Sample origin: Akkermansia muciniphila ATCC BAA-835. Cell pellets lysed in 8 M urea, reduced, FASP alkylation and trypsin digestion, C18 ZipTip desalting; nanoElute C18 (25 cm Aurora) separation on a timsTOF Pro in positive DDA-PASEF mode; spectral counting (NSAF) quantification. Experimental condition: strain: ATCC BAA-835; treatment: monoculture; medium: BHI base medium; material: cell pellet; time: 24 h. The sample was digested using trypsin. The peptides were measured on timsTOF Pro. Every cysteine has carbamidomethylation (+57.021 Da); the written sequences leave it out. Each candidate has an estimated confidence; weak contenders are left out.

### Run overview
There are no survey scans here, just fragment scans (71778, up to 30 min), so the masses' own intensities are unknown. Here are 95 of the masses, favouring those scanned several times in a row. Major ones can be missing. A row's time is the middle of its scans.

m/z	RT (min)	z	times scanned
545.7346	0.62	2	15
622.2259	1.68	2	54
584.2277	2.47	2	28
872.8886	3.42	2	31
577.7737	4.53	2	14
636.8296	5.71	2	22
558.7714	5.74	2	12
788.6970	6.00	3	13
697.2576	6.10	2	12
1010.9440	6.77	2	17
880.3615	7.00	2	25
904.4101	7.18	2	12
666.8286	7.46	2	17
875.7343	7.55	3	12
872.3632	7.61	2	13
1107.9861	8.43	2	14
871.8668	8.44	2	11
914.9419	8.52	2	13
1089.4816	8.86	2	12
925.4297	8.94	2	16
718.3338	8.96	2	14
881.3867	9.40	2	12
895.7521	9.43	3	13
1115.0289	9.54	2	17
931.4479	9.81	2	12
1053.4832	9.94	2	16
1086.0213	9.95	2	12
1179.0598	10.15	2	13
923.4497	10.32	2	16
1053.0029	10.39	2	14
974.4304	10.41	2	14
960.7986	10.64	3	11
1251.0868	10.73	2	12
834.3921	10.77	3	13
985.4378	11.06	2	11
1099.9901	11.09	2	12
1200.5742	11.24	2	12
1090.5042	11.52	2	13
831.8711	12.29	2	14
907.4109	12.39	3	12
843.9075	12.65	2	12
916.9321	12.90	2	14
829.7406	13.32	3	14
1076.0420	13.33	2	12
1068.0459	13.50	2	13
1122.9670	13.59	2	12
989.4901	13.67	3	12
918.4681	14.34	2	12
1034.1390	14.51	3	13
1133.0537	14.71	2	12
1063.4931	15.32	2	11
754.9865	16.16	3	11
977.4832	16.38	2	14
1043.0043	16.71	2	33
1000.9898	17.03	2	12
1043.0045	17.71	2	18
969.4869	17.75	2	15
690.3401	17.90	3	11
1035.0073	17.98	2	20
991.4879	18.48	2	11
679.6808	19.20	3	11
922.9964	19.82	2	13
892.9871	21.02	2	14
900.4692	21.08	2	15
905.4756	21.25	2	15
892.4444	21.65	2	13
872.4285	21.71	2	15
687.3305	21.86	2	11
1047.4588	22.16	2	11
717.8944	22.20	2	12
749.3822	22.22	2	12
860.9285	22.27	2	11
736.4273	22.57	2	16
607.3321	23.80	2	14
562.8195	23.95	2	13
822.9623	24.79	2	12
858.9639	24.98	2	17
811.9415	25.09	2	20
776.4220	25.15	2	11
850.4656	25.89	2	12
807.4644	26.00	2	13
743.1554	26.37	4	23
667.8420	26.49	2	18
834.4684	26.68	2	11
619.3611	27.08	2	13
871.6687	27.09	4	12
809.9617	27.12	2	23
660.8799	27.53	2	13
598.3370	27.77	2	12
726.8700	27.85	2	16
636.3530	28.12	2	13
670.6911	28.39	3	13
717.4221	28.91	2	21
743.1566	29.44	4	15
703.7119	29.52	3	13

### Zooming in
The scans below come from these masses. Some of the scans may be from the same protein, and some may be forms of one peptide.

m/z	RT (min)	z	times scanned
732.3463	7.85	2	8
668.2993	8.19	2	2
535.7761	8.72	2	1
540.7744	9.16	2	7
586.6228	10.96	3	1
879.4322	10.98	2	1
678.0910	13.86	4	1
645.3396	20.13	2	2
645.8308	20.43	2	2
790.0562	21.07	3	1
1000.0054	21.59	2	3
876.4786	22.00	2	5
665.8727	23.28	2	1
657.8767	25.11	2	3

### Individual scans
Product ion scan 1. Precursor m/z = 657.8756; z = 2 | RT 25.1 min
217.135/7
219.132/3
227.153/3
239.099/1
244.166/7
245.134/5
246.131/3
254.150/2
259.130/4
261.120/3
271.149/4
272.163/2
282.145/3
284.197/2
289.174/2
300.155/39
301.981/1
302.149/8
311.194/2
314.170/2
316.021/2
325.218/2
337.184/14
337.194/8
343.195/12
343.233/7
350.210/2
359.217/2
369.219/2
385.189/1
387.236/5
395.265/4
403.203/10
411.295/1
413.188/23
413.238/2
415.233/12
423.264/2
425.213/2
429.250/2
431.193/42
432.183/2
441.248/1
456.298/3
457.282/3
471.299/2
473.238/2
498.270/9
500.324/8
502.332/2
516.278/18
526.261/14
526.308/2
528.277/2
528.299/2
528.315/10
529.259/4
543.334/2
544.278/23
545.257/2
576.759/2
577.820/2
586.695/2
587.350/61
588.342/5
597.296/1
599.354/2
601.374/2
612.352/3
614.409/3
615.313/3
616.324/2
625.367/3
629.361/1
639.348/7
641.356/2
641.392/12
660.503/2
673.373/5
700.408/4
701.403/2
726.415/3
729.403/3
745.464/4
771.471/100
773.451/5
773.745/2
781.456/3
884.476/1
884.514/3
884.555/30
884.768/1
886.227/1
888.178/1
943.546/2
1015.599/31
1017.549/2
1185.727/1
Peak assignments: 771.471 y(7), 587.350 y(5), 431.193 b(4), 300.155 b(3), 1015.599 y(9), 884.555 y(8), 544.278 b(5), 413.188 b(4)-H2O, 526.261 b(5)-H2O, 415.233 internal GIMI, 639.348 b(6)-H2O, 244.166 y(2), 343.233 y(3), 395.265 internal IIAP, 282.145 b(3)-H2O, 471.299 internal IMII, 272.163 a(3), 429.250 internal MIIA, 641.356 y(6)-NH3, 441.248 internal PFVP
Candidate sequences:
- EGIMIIAPFVPK [99%]
Protein: Alkyl sulfatase and related hydrolase-like protein (Amuc_2022, B2UP61)

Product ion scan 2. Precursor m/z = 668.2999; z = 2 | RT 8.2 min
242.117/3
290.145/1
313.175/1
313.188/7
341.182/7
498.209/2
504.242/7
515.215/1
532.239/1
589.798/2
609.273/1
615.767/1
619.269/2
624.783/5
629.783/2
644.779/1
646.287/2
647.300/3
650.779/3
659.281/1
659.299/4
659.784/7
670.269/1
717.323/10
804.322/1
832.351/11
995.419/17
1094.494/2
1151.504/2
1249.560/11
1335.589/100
Peak assignments: 1335.589 prec, 995.419 y(8), 832.351 y(7), 717.323 y(6), 313.188 a(4), 659.784 prec-NH3^2, 341.182 b(4), 504.242 b(5), 624.783 y(11)^2, 659.299 prec-H2O^2, 242.117 b(3), 1151.504 y(10), 498.209 y(8)^2, 619.269 b(6), 646.287 y(5), 1094.494 y(9), 532.239 y(4), 515.215 y(4)-NH3, 290.145 y(2), 615.767 y(11)-H2O^2
Candidate sequences:
- SPGVYDANQNDR [99%]
Protein: Alkyl sulfatase and related hydrolase-like protein (Amuc_2022, B2UP61)

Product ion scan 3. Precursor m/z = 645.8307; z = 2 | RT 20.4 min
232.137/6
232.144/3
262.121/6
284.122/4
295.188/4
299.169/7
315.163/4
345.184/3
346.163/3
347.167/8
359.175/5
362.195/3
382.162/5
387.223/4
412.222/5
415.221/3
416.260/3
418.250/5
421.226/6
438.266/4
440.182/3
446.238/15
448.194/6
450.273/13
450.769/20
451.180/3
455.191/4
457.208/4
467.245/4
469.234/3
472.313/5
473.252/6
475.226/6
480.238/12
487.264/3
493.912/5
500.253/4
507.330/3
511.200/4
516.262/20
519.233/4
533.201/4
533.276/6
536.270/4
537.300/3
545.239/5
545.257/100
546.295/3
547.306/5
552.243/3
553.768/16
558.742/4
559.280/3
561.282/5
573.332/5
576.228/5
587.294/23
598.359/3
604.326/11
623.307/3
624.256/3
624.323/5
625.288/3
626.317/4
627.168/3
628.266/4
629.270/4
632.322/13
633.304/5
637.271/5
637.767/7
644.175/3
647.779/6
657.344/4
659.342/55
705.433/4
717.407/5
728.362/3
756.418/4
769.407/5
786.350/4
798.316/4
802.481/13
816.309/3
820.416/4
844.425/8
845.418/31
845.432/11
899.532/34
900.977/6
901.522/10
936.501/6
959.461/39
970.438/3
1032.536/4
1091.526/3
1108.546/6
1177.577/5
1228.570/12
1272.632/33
Peak assignments: 545.257 y(9)-NH3^2, 659.342 y(6), 959.461 y(8), 553.768 y(9)^2, 446.238 b(4), 632.322 b(5), 480.238 y(8)^2, 604.326 a(5), 845.432 y(7), 347.167 y(3), 232.137 y(2), 475.226 y(4), 448.194 internal FNW, 1177.577 y(10), 561.282 internal FNWI, 519.233 internal AFNW
Candidate sequences:
- LAFNWIAQN(deam)GR [98%]
Protein: Alkyl sulfatase and related hydrolase-like protein (Amuc_2022, B2UP61)

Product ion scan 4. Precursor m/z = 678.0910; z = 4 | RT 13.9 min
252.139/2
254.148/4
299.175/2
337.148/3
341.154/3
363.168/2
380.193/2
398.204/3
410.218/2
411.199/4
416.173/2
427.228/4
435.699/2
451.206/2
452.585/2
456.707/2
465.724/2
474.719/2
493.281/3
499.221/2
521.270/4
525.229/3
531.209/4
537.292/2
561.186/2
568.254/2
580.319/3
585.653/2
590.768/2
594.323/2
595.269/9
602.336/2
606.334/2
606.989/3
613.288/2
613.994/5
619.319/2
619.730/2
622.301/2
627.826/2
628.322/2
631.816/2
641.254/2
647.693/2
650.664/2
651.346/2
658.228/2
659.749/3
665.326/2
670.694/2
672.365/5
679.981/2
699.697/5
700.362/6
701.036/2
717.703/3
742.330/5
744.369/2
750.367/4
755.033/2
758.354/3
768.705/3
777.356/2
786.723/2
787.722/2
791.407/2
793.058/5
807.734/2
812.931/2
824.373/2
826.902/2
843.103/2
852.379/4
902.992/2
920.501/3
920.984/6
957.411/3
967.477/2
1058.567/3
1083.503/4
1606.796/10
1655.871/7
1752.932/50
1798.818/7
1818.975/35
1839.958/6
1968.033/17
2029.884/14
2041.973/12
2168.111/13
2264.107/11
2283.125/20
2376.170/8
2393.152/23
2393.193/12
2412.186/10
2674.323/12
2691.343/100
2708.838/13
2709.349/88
Peak assignments: 2709.349 prec, 1752.932 y(16), 2283.125 y(21), 1968.033 y(18), 2168.111 y(20), 2393.193 y(22)-H2O, 2264.107 b(21)-NH3, 1655.871 y(15), 1839.958 y(17), 699.697 y(19)^3, 613.994 y(17)^3, 742.330 b(7), 521.270 y(9)-NH3^2, 852.379 b(8)-H2O, 427.228 b(4), 580.319 y(10)^2, 920.501 y(17)^2, 525.229 b(5)-NH3, 957.411 b(9), 398.204 internal PGDK, 1058.567 y(9), 416.173 internal AEQS, 299.175 b(3), 594.323 internal PGDKPV, 452.585 y(12)^3, 613.288 b(6)
Candidate sequences:
- QGIQDAEQSPGDKPVTWSISRPNAK [90%]
Protein: Alkyl sulfatase and related hydrolase-like protein (Amuc_2022, B2UP61)

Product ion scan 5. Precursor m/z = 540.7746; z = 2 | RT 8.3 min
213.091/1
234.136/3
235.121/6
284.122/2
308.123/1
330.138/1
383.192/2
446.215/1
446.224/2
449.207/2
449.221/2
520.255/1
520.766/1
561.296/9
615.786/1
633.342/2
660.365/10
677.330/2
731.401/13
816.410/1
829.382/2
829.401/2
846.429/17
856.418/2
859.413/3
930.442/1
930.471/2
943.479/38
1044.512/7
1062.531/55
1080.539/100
Peak assignments: 1080.539 prec, 943.479 y(9), 846.429 y(8), 731.401 y(7), 660.365 y(6), 561.296 y(5), 235.121 b(2), 829.401 y(8)-NH3, 633.342 b(6), 383.192 internal PDAV, 284.122 internal PDA, 520.255 b(5), 330.138 y(3)-NH3
Candidate sequences:
- HPDAVITGDR [99%]
Protein: Alkyl sulfatase and related hydrolase-like protein (Amuc_2022, B2UP61)

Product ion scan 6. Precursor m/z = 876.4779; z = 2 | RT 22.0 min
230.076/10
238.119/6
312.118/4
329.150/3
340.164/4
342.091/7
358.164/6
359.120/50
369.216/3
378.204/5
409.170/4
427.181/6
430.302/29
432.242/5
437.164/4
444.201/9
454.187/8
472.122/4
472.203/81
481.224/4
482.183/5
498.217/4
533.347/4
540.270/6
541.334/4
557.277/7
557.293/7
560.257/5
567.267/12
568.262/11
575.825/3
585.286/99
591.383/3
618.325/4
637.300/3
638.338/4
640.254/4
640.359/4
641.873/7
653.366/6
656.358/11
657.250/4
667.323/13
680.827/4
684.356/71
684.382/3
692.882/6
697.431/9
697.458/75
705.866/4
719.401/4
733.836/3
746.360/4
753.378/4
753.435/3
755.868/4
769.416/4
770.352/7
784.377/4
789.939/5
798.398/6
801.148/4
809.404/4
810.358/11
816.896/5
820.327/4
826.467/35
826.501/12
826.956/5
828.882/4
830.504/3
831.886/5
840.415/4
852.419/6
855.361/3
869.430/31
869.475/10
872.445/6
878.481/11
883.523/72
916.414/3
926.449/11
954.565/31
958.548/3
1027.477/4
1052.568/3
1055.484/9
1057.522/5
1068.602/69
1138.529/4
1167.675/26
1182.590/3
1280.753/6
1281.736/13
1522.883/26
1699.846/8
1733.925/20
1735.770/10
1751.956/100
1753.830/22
Peak assignments: 1751.956 prec, 585.286 b(5), 472.203 b(4), 697.458 y(7), 883.523 y(9), 684.356 b(6), 1068.602 y(11), 359.120 b(3), 869.430 b(8), 954.565 y(10), 430.302 y(4), 1522.883 y(15), 1167.675 y(12), 667.323 b(6)-NH3, 826.501 y(8), 656.358 a(6), 926.449 b(9), 568.262 b(5)-NH3, 230.076 b(2), 342.091 b(3)-NH3, 557.293 a(5), 798.398 b(7), 1280.753 y(13), 753.435 y(15)-NH3^2, 575.825 y(12)-NH3^2
Candidate sequences:
- NDELLVNAGEPGIGLLK [99%]
Protein: Alkyl sulfatase and related hydrolase-like protein (Amuc_2022, B2UP61)

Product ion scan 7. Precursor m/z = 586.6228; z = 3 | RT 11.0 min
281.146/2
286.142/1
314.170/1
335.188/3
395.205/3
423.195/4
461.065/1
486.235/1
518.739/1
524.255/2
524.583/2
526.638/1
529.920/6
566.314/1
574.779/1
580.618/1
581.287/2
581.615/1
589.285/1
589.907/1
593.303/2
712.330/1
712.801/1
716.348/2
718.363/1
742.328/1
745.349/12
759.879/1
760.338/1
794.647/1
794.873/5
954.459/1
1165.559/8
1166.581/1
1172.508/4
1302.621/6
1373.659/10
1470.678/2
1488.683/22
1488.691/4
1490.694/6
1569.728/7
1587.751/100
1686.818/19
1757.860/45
Peak assignments: 1587.751 y(14), 1757.860 prec, 1488.683 y(13), 1686.818 y(15), 1373.659 y(12), 1165.559 y(10), 1569.728 y(14)-H2O, 529.920 y(14)^3, 1302.621 y(11), 423.195 internal VDAH, 335.188 y(3), 593.303 b(6), 1470.678 y(13)-H2O, 580.618 prec-H2O^3, 314.170 internal VVD, 760.338 internal PHTNYF
Candidate sequences:
- AVVDAHPHTNYFASTK [99%]
Protein: Alkyl sulfatase and related hydrolase-like protein (Amuc_2022, B2UP61)

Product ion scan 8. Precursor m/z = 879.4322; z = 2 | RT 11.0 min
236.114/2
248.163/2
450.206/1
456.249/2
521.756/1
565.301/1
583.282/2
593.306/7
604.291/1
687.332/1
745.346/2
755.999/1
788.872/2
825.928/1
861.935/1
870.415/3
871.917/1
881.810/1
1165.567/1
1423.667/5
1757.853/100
Peak assignments: 1757.853 prec, 593.306 b(6), 1423.667 b(13), 870.415 prec-H2O^2, 248.163 y(2), 583.282 y(10)^2, 456.249 b(5), 521.756 b(10)^2, 1165.567 y(10), 687.332 y(12)^2
Candidate sequences:
- AVVDAHPHTNYFASTK [90%]
Protein: Alkyl sulfatase and related hydrolase-like protein (Amuc_2022, B2UP61)

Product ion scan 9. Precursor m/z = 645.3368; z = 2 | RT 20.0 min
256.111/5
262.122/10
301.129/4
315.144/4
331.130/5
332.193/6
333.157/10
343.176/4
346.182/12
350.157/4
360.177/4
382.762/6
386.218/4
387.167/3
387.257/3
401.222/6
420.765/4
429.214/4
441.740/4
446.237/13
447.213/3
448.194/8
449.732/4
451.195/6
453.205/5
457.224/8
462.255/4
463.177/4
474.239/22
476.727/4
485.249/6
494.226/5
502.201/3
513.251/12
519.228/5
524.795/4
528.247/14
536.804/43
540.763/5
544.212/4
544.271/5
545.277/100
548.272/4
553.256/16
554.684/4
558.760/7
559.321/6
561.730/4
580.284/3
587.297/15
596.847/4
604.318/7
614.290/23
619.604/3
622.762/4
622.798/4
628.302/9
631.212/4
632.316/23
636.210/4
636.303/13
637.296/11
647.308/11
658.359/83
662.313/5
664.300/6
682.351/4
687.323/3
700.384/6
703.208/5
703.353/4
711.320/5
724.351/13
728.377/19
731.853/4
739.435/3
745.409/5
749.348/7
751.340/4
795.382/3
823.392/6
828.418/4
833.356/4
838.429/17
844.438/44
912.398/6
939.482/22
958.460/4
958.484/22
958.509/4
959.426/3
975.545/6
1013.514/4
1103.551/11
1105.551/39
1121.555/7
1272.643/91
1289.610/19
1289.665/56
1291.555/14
Relative to scan 3, this peptide measures about 0.99 Da lighter. Shared peaks include scan 3's b(4) and b(5). Moved by the same mass: that scan's y(3) to 346.182, y(4) to 474.239, y(6) to 658.359, y(7) to 844.438, y(8) to 958.484.
Peak assignments: 545.277 y(5), 658.359 y(6), 1289.665 prec, 844.438 y(7), 1105.551 y(9), 632.316 b(5), 958.484 y(8), 474.239 y(4), 728.377 b(6)-NH3, 528.247 y(5)-NH3, 446.237 b(4), 346.182 y(3), 448.194 internal FNW, 604.318 a(5), 332.193 b(3), 485.249 internal NWIA, 519.228 internal AFNW, 429.214 b(4)-NH3, 580.284 y(10)-NH3^2
Candidate sequences:
- LAFNWIAQNGR [99%]
Protein: Alkyl sulfatase and related hydrolase-like protein (Amuc_2022, B2UP61)

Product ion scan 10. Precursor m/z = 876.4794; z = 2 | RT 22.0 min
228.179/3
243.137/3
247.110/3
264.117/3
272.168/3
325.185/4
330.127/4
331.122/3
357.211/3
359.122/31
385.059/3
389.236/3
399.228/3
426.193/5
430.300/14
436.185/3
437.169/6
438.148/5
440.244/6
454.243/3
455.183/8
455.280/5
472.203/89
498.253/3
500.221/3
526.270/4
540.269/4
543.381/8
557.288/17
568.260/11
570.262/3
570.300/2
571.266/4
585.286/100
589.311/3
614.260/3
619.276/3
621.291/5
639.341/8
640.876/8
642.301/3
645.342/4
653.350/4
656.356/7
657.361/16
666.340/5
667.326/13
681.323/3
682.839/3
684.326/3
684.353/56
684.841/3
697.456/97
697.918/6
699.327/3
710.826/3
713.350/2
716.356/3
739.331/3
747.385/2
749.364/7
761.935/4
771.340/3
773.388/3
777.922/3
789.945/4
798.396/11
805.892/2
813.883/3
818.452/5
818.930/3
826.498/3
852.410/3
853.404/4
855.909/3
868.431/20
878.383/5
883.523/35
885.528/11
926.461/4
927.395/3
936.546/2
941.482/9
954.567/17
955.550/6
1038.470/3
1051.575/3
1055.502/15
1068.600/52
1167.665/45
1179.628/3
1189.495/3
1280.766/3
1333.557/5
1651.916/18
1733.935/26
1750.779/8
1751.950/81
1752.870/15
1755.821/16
Same precursor as scan 6 and at about the same time. The peaks in common include scan 6's y(4), y(7), y(8), y(9), y(10), y(11), y(12) and y(13).
Peak assignments: 585.286 b(5), 697.456 y(7), 472.203 b(4), 1751.950 prec, 684.353 b(6), 1068.600 y(11), 1167.665 y(12), 883.523 y(9), 359.122 b(3), 557.288 a(5), 954.567 y(10), 1055.502 b(10), 430.300 y(4), 667.326 b(6)-NH3, 798.396 b(7), 568.260 b(5)-NH3, 640.876 y(13)^2, 455.183 b(4)-NH3, 543.381 y(5), 656.356 a(6), 666.340 b(6)-H2O, 325.185 internal PGIG, 926.461 b(9), 761.935 y(15)^2, 1280.766 y(13), 852.410 b(8)-NH3, 1038.470 b(10)-NH3, 826.498 y(8), 331.122 a(3), 1051.575 y(11)-NH3, 936.546 y(10)-H2O
Candidate sequences:
- NDELLVNAGEPGIGLLK [99%]
Protein: Alkyl sulfatase and related hydrolase-like protein (Amuc_2022, B2UP61)

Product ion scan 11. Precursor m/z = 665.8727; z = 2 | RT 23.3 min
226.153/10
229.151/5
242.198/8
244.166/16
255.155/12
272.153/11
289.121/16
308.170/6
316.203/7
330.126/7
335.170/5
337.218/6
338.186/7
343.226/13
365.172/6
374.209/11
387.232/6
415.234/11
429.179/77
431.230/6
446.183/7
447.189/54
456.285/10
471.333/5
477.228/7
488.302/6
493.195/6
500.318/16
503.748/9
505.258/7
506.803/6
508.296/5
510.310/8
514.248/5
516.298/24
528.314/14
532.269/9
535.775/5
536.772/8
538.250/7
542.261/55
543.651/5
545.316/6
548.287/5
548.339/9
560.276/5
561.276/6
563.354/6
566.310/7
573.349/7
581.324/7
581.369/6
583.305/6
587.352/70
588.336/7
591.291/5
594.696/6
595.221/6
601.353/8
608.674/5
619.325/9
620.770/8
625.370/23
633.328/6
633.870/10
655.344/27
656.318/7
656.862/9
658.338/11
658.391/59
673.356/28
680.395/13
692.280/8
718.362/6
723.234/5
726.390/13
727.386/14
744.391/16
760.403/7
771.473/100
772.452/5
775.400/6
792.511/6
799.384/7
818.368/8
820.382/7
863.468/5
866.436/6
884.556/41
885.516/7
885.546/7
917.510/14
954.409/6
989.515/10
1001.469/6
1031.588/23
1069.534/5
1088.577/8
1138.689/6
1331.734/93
Relative to scan 1, the neutral mass is about 15.99 Da heavier. Shared peaks include that scan's y(2), y(5), y(7) and y(8). Shifted by that mass: that scan's b(4) to 447.189, b(5) to 560.276, y(9) to 1031.588.
Peak assignments: 771.473 y(7), 429.179 b(4)-H2O, 587.352 y(5), 658.391 y(6), 542.261 b(5)-H2O, 447.189 b(4), 884.556 y(8), 673.356 b(6), 655.344 b(6)-H2O, 516.298 y(9)^2, 1031.588 y(9), 244.166 y(2), 744.391 b(7), 726.390 b(7)-H2O, 680.395 b(7)-CH4SO, 415.234 internal APFV, 374.209 internal IM(ox)I, 226.153 y(2)-H2O, 633.870 prec-CH4SO^2, 656.862 prec-H2O^2, 601.353 y(11)^2, 431.230 internal GIM(ox)I, 560.276 b(5)
Candidate sequences:
- EGIM(ox)IIAPFVPK [99%]
Protein: Alkyl sulfatase and related hydrolase-like protein (Amuc_2022, B2UP61)

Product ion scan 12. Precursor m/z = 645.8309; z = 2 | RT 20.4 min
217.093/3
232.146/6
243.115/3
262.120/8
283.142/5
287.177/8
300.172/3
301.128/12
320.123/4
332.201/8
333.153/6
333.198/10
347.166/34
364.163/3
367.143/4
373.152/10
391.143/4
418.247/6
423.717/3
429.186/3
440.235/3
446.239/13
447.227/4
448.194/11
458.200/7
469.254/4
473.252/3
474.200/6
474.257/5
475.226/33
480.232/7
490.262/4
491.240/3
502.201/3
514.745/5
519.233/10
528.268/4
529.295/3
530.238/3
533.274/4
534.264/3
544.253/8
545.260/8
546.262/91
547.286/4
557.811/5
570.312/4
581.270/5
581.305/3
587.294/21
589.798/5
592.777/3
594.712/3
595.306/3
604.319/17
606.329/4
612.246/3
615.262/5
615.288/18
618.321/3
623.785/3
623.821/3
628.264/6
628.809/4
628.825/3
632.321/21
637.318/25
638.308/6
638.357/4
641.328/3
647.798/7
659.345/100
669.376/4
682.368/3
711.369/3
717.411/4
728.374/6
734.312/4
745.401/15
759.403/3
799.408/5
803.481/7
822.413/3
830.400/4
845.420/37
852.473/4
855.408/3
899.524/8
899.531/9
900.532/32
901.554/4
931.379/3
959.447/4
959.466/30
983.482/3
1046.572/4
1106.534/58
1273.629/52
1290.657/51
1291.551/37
Same precursor as scan 3 and at about the same time. Shared peaks include scan 3's b(4), b(5), y(3), y(4), y(6), y(7), y(8) and y(8)^2.
Peak assignments: 659.345 y(6), 546.262 y(5), 1106.534 y(9), 1290.657 prec, 845.420 y(7), 347.166 y(3), 475.226 y(4), 959.466 y(8), 637.318 prec-NH3^2, 632.321 b(5), 615.288 b(5)-NH3, 604.319 a(5), 745.401 b(6), 446.239 b(4), 301.128 internal NW, 448.194 internal FNW, 519.233 internal AFNW, 545.260 y(9)-NH3^2, 480.232 y(8)^2, 458.200 y(4)-NH3, 333.153 internal AFN, 728.374 b(6)-NH3, 418.247 a(4), 799.408 b(7)-NH3, 300.172 internal WI
Candidate sequences:
- LAFNWIAQN(deam)GR [95%]
Protein: Alkyl sulfatase and related hydrolase-like protein (Amuc_2022, B2UP61)

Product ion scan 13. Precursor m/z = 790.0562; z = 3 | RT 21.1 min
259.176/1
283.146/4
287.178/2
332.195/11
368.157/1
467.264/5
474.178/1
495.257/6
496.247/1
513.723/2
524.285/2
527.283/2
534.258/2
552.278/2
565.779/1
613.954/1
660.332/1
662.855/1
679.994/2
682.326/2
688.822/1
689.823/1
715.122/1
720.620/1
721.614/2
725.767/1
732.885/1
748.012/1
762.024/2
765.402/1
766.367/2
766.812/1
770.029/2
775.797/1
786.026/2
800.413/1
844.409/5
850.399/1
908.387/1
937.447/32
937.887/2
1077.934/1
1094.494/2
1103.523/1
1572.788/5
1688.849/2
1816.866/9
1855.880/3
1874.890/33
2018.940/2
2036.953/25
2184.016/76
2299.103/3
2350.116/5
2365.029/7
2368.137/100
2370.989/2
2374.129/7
Peak assignments: 2368.137 prec, 2184.016 y(20), 937.447 y(18)^2, 2036.953 y(19), 332.195 b(3), 1816.866 y(17), 495.257 b(4), 467.264 a(4), 844.409 y(16)^2, 1572.788 y(15), 1855.880 y(18)-H2O, 524.285 a(5), 552.278 b(5), 2018.940 y(19)-H2O, 766.367 y(21)^3, 368.157 internal FYG, 688.822 b(13)^2
Candidate sequences:
- ALFYGEDTASAIHDICTLGVSK [90%]
Protein: Alkyl sulfatase and related hydrolase-like protein (Amuc_2022, B2UP61)

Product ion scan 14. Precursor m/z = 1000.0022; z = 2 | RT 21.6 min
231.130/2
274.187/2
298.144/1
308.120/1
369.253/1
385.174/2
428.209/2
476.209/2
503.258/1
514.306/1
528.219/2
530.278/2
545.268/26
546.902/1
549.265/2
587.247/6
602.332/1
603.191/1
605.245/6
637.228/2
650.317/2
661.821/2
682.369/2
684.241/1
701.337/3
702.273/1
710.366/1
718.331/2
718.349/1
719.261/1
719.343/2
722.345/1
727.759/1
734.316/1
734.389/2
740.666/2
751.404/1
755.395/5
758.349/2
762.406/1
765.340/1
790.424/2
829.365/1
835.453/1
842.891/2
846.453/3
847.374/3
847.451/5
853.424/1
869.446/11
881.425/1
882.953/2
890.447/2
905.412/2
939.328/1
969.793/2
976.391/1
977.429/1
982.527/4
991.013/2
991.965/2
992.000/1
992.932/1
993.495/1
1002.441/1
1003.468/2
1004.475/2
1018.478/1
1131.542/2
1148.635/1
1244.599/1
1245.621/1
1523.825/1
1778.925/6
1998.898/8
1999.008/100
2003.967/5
Peak assignments: 1999.008 prec, 545.268 y(5), 869.446 y(8), 587.247 b(6)-H2O, 1778.925 y(17), 605.245 b(6), 755.395 y(7), 982.527 y(9), 847.374 b(8), 846.453 y(16)^2, 476.209 b(5), 991.013 prec-H2O^2, 1523.825 y(14), 1244.599 b(12), 829.365 b(8)-H2O, 718.349 b(7), 308.120 b(3), 762.406 y(14)^2
Candidate sequences:
- GYSPAEIEGIINPIPESGR [90%]
Protein: Alkyl sulfatase and related hydrolase-like protein (Amuc_2022, B2UP61)

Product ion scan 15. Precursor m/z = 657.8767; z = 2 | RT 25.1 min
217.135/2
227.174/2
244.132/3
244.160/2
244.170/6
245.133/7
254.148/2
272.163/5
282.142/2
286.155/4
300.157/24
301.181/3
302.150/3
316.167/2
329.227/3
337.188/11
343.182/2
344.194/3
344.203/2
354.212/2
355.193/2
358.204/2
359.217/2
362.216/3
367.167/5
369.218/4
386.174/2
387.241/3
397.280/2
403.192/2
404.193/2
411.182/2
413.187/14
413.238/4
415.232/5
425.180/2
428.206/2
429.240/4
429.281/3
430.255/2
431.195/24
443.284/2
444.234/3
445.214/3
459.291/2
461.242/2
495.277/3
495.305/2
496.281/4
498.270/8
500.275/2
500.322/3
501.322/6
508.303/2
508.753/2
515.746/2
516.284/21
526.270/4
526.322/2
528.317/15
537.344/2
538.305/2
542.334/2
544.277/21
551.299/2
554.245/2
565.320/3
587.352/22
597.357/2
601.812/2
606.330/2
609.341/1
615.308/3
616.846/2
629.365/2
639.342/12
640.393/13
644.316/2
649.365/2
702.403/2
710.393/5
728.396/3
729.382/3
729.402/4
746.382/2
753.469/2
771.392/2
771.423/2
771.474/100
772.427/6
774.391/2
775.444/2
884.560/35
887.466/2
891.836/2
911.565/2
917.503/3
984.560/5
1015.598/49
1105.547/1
The same precursor as scan 1 and at about the same time. Recurring here: that scan's b(3), b(4), b(5), y(2), y(5), y(7), y(8) and y(9).
Peak assignments: 771.474 y(7), 1015.598 y(9), 884.560 y(8), 300.157 b(3), 431.195 b(4), 587.352 y(5), 544.277 b(5), 516.284 a(5), 413.187 b(4)-H2O, 639.342 b(6)-H2O, 245.133 internal IM, 244.170 y(2), 710.393 b(7)-H2O, 415.232 internal APFV, 272.163 a(3), 526.270 b(5)-H2O, 302.150 internal GIM, 728.396 b(7), 344.194 internal PFV, 508.303 y(9)^2, 649.365 prec-NH3^2, 227.174 internal II, 282.142 b(3)-H2O, 217.135 internal IM-CO, 316.167 internal APF
Candidate sequences:
- EGIMIIAPFVPK [90%]
Protein: Alkyl sulfatase and related hydrolase-like protein (Amuc_2022, B2UP61)

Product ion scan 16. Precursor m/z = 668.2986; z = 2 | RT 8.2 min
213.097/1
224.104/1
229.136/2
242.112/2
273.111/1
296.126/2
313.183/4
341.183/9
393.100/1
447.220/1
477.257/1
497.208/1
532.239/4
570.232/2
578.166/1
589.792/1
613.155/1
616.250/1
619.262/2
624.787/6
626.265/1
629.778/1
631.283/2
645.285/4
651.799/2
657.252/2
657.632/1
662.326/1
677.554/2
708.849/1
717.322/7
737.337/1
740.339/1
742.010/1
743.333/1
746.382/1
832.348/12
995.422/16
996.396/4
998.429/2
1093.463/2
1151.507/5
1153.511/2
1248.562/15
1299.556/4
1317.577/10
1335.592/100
The same precursor as scan 2 and at about the same time. Shared peaks include scan 2's b(4), b(6), y(4), y(6), y(7), y(8), y(10) and y(11)^2.
Peak assignments: 1335.592 prec, 995.422 y(8), 1248.562 y(11), 832.348 y(7), 341.183 b(4), 717.322 y(6), 624.787 y(11)^2, 1151.507 y(10), 532.239 y(4), 619.262 b(6), 242.112 b(3), 224.104 b(3)-H2O
Candidate sequences:
- SPGVYDANQNDR [99%]
Protein: Alkyl sulfatase and related hydrolase-like protein (Amuc_2022, B2UP61)

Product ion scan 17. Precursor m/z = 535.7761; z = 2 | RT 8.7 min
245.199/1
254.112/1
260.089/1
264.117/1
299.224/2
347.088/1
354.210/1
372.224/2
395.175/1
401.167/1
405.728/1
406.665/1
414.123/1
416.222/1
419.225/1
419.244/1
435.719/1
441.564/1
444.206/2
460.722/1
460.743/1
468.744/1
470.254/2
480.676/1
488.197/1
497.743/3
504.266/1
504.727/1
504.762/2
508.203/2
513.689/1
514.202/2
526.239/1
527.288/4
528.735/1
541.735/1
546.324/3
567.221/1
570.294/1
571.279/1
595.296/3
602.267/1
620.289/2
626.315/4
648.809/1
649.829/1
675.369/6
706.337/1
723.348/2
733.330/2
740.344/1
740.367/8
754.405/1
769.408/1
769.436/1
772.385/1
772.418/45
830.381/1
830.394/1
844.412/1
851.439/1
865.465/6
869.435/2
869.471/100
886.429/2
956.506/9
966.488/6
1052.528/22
Peak assignments: 869.471 y(8), 772.418 y(7), 956.506 y(9), 675.369 y(6), 626.315 internal PEITGQ, 546.324 y(5), 508.203 b(5)-NH3, 754.405 y(7)-H2O
Candidate sequences:
- NSPPEITGQK [99%]
Protein: Alkyl sulfatase and related hydrolase-like protein (Amuc_2022, B2UP61)

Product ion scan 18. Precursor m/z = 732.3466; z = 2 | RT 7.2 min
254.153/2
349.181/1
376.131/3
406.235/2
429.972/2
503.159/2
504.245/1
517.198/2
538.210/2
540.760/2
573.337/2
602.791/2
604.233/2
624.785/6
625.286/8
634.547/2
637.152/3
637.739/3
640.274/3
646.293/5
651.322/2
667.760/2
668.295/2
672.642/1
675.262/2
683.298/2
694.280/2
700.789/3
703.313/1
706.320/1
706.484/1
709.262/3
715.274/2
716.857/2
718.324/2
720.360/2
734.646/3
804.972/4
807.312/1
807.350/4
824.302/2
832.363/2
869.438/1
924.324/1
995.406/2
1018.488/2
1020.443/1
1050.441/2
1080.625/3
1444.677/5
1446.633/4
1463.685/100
Against scan 2, this peptide measures about 128.09 Da heavier. Shared peaks include scan 2's y(5), y(7), y(8) and y(11)^2.
Peak assignments: 1463.685 prec, 625.286 y(11)^2 iso1, 624.785 y(11)^2, 646.293 y(5), 995.406 y(8), 668.295 y(12)^2, 832.363 y(7)
Candidate sequences:
- KSPGVYDANQNDR [70%]
Protein: Alkyl sulfatase and related hydrolase-like protein (Amuc_2022, B2UP61), if the peptide is right

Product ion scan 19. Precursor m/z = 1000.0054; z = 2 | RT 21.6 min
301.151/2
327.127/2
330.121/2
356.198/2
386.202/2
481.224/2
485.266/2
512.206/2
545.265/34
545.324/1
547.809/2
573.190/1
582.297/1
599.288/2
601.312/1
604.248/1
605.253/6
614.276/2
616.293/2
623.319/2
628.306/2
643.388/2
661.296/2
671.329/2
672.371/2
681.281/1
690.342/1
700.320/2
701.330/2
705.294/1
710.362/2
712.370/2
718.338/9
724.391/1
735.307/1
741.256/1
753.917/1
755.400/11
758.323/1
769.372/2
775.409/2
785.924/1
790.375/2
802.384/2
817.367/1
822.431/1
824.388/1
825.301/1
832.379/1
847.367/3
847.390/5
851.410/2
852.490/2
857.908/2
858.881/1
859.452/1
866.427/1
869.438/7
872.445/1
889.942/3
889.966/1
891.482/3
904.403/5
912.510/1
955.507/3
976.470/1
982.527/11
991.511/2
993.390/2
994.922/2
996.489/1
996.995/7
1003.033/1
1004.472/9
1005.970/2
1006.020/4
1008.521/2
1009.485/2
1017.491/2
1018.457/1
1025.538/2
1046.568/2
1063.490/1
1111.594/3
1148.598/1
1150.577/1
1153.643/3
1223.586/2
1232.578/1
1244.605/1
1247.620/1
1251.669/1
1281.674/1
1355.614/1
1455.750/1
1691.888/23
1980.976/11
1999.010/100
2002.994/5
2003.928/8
Same precursor as scan 14 and at about the same time. Shared peaks include scan 14's b(6), b(7), b(8), b(12), y(5), y(7), y(8) and y(9).
Peak assignments: 1999.010 prec, 545.265 y(5), 1691.888 y(16), 982.527 y(9), 755.400 y(7), 718.338 b(7), 869.438 y(8), 605.253 b(6), 904.403 b(9), 847.390 b(8), 1017.491 b(10), 700.320 b(7)-H2O, 1281.674 y(12), 690.342 a(7), 1244.605 b(12), 889.966 y(17)^2
Candidate sequences:
- GYSPAEIEGIINPIPESGR [99%]
Protein: Alkyl sulfatase and related hydrolase-like protein (Amuc_2022, B2UP61)

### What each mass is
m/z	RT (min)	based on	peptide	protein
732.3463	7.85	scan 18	KSPGVYDANQNDR (uncertain)	Alkyl sulfatase and related hydrolase-like protein (B2UP61), if the peptide is right
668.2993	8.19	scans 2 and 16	SPGVYDANQNDR	Alkyl sulfatase and related hydrolase-like protein (B2UP61)
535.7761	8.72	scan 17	NSPPEITGQK	Alkyl sulfatase and related hydrolase-like protein (B2UP61)
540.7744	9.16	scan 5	HPDAVITGDR	Alkyl sulfatase and related hydrolase-like protein (B2UP61)
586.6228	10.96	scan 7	AVVDAHPHTNYFASTK	Alkyl sulfatase and related hydrolase-like protein (B2UP61)
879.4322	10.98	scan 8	AVVDAHPHTNYFASTK	Alkyl sulfatase and related hydrolase-like protein (B2UP61)
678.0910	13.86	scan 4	QGIQDAEQSPGDKPVTWSISRPNAK	Alkyl sulfatase and related hydrolase-like protein (B2UP61)
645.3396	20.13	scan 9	LAFNWIAQNGR	Alkyl sulfatase and related hydrolase-like protein (B2UP61)
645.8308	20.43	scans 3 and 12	LAFNWIAQN(deam)GR	Alkyl sulfatase and related hydrolase-like protein (B2UP61)
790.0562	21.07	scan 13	ALFYGEDTASAIHDICTLGVSK	Alkyl sulfatase and related hydrolase-like protein (B2UP61)
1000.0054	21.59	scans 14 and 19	GYSPAEIEGIINPIPESGR	Alkyl sulfatase and related hydrolase-like protein (B2UP61)
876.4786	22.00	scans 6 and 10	NDELLVNAGEPGIGLLK	Alkyl sulfatase and related hydrolase-like protein (B2UP61)
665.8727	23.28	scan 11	EGIM(ox)IIAPFVPK	Alkyl sulfatase and related hydrolase-like protein (B2UP61)
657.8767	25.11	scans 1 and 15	EGIMIIAPFVPK	Alkyl sulfatase and related hydrolase-like protein (B2UP61)

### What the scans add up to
- Scans 1, 2, 3, 4, 5, 6, 7, 8, 9, 10, 11, 12, 13, 14, 15, 16, 17 and 19: 10 peptides of Alkyl sulfatase and related hydrolase-like protein (Amuc_2022, B2UP61). These scans cover residues 43-79, 107-118, 139-154, 190-211, 275-293, 296-305, 348-364, 401-411 and 432-441 of its 491 residues. Scan 18 may belong here too.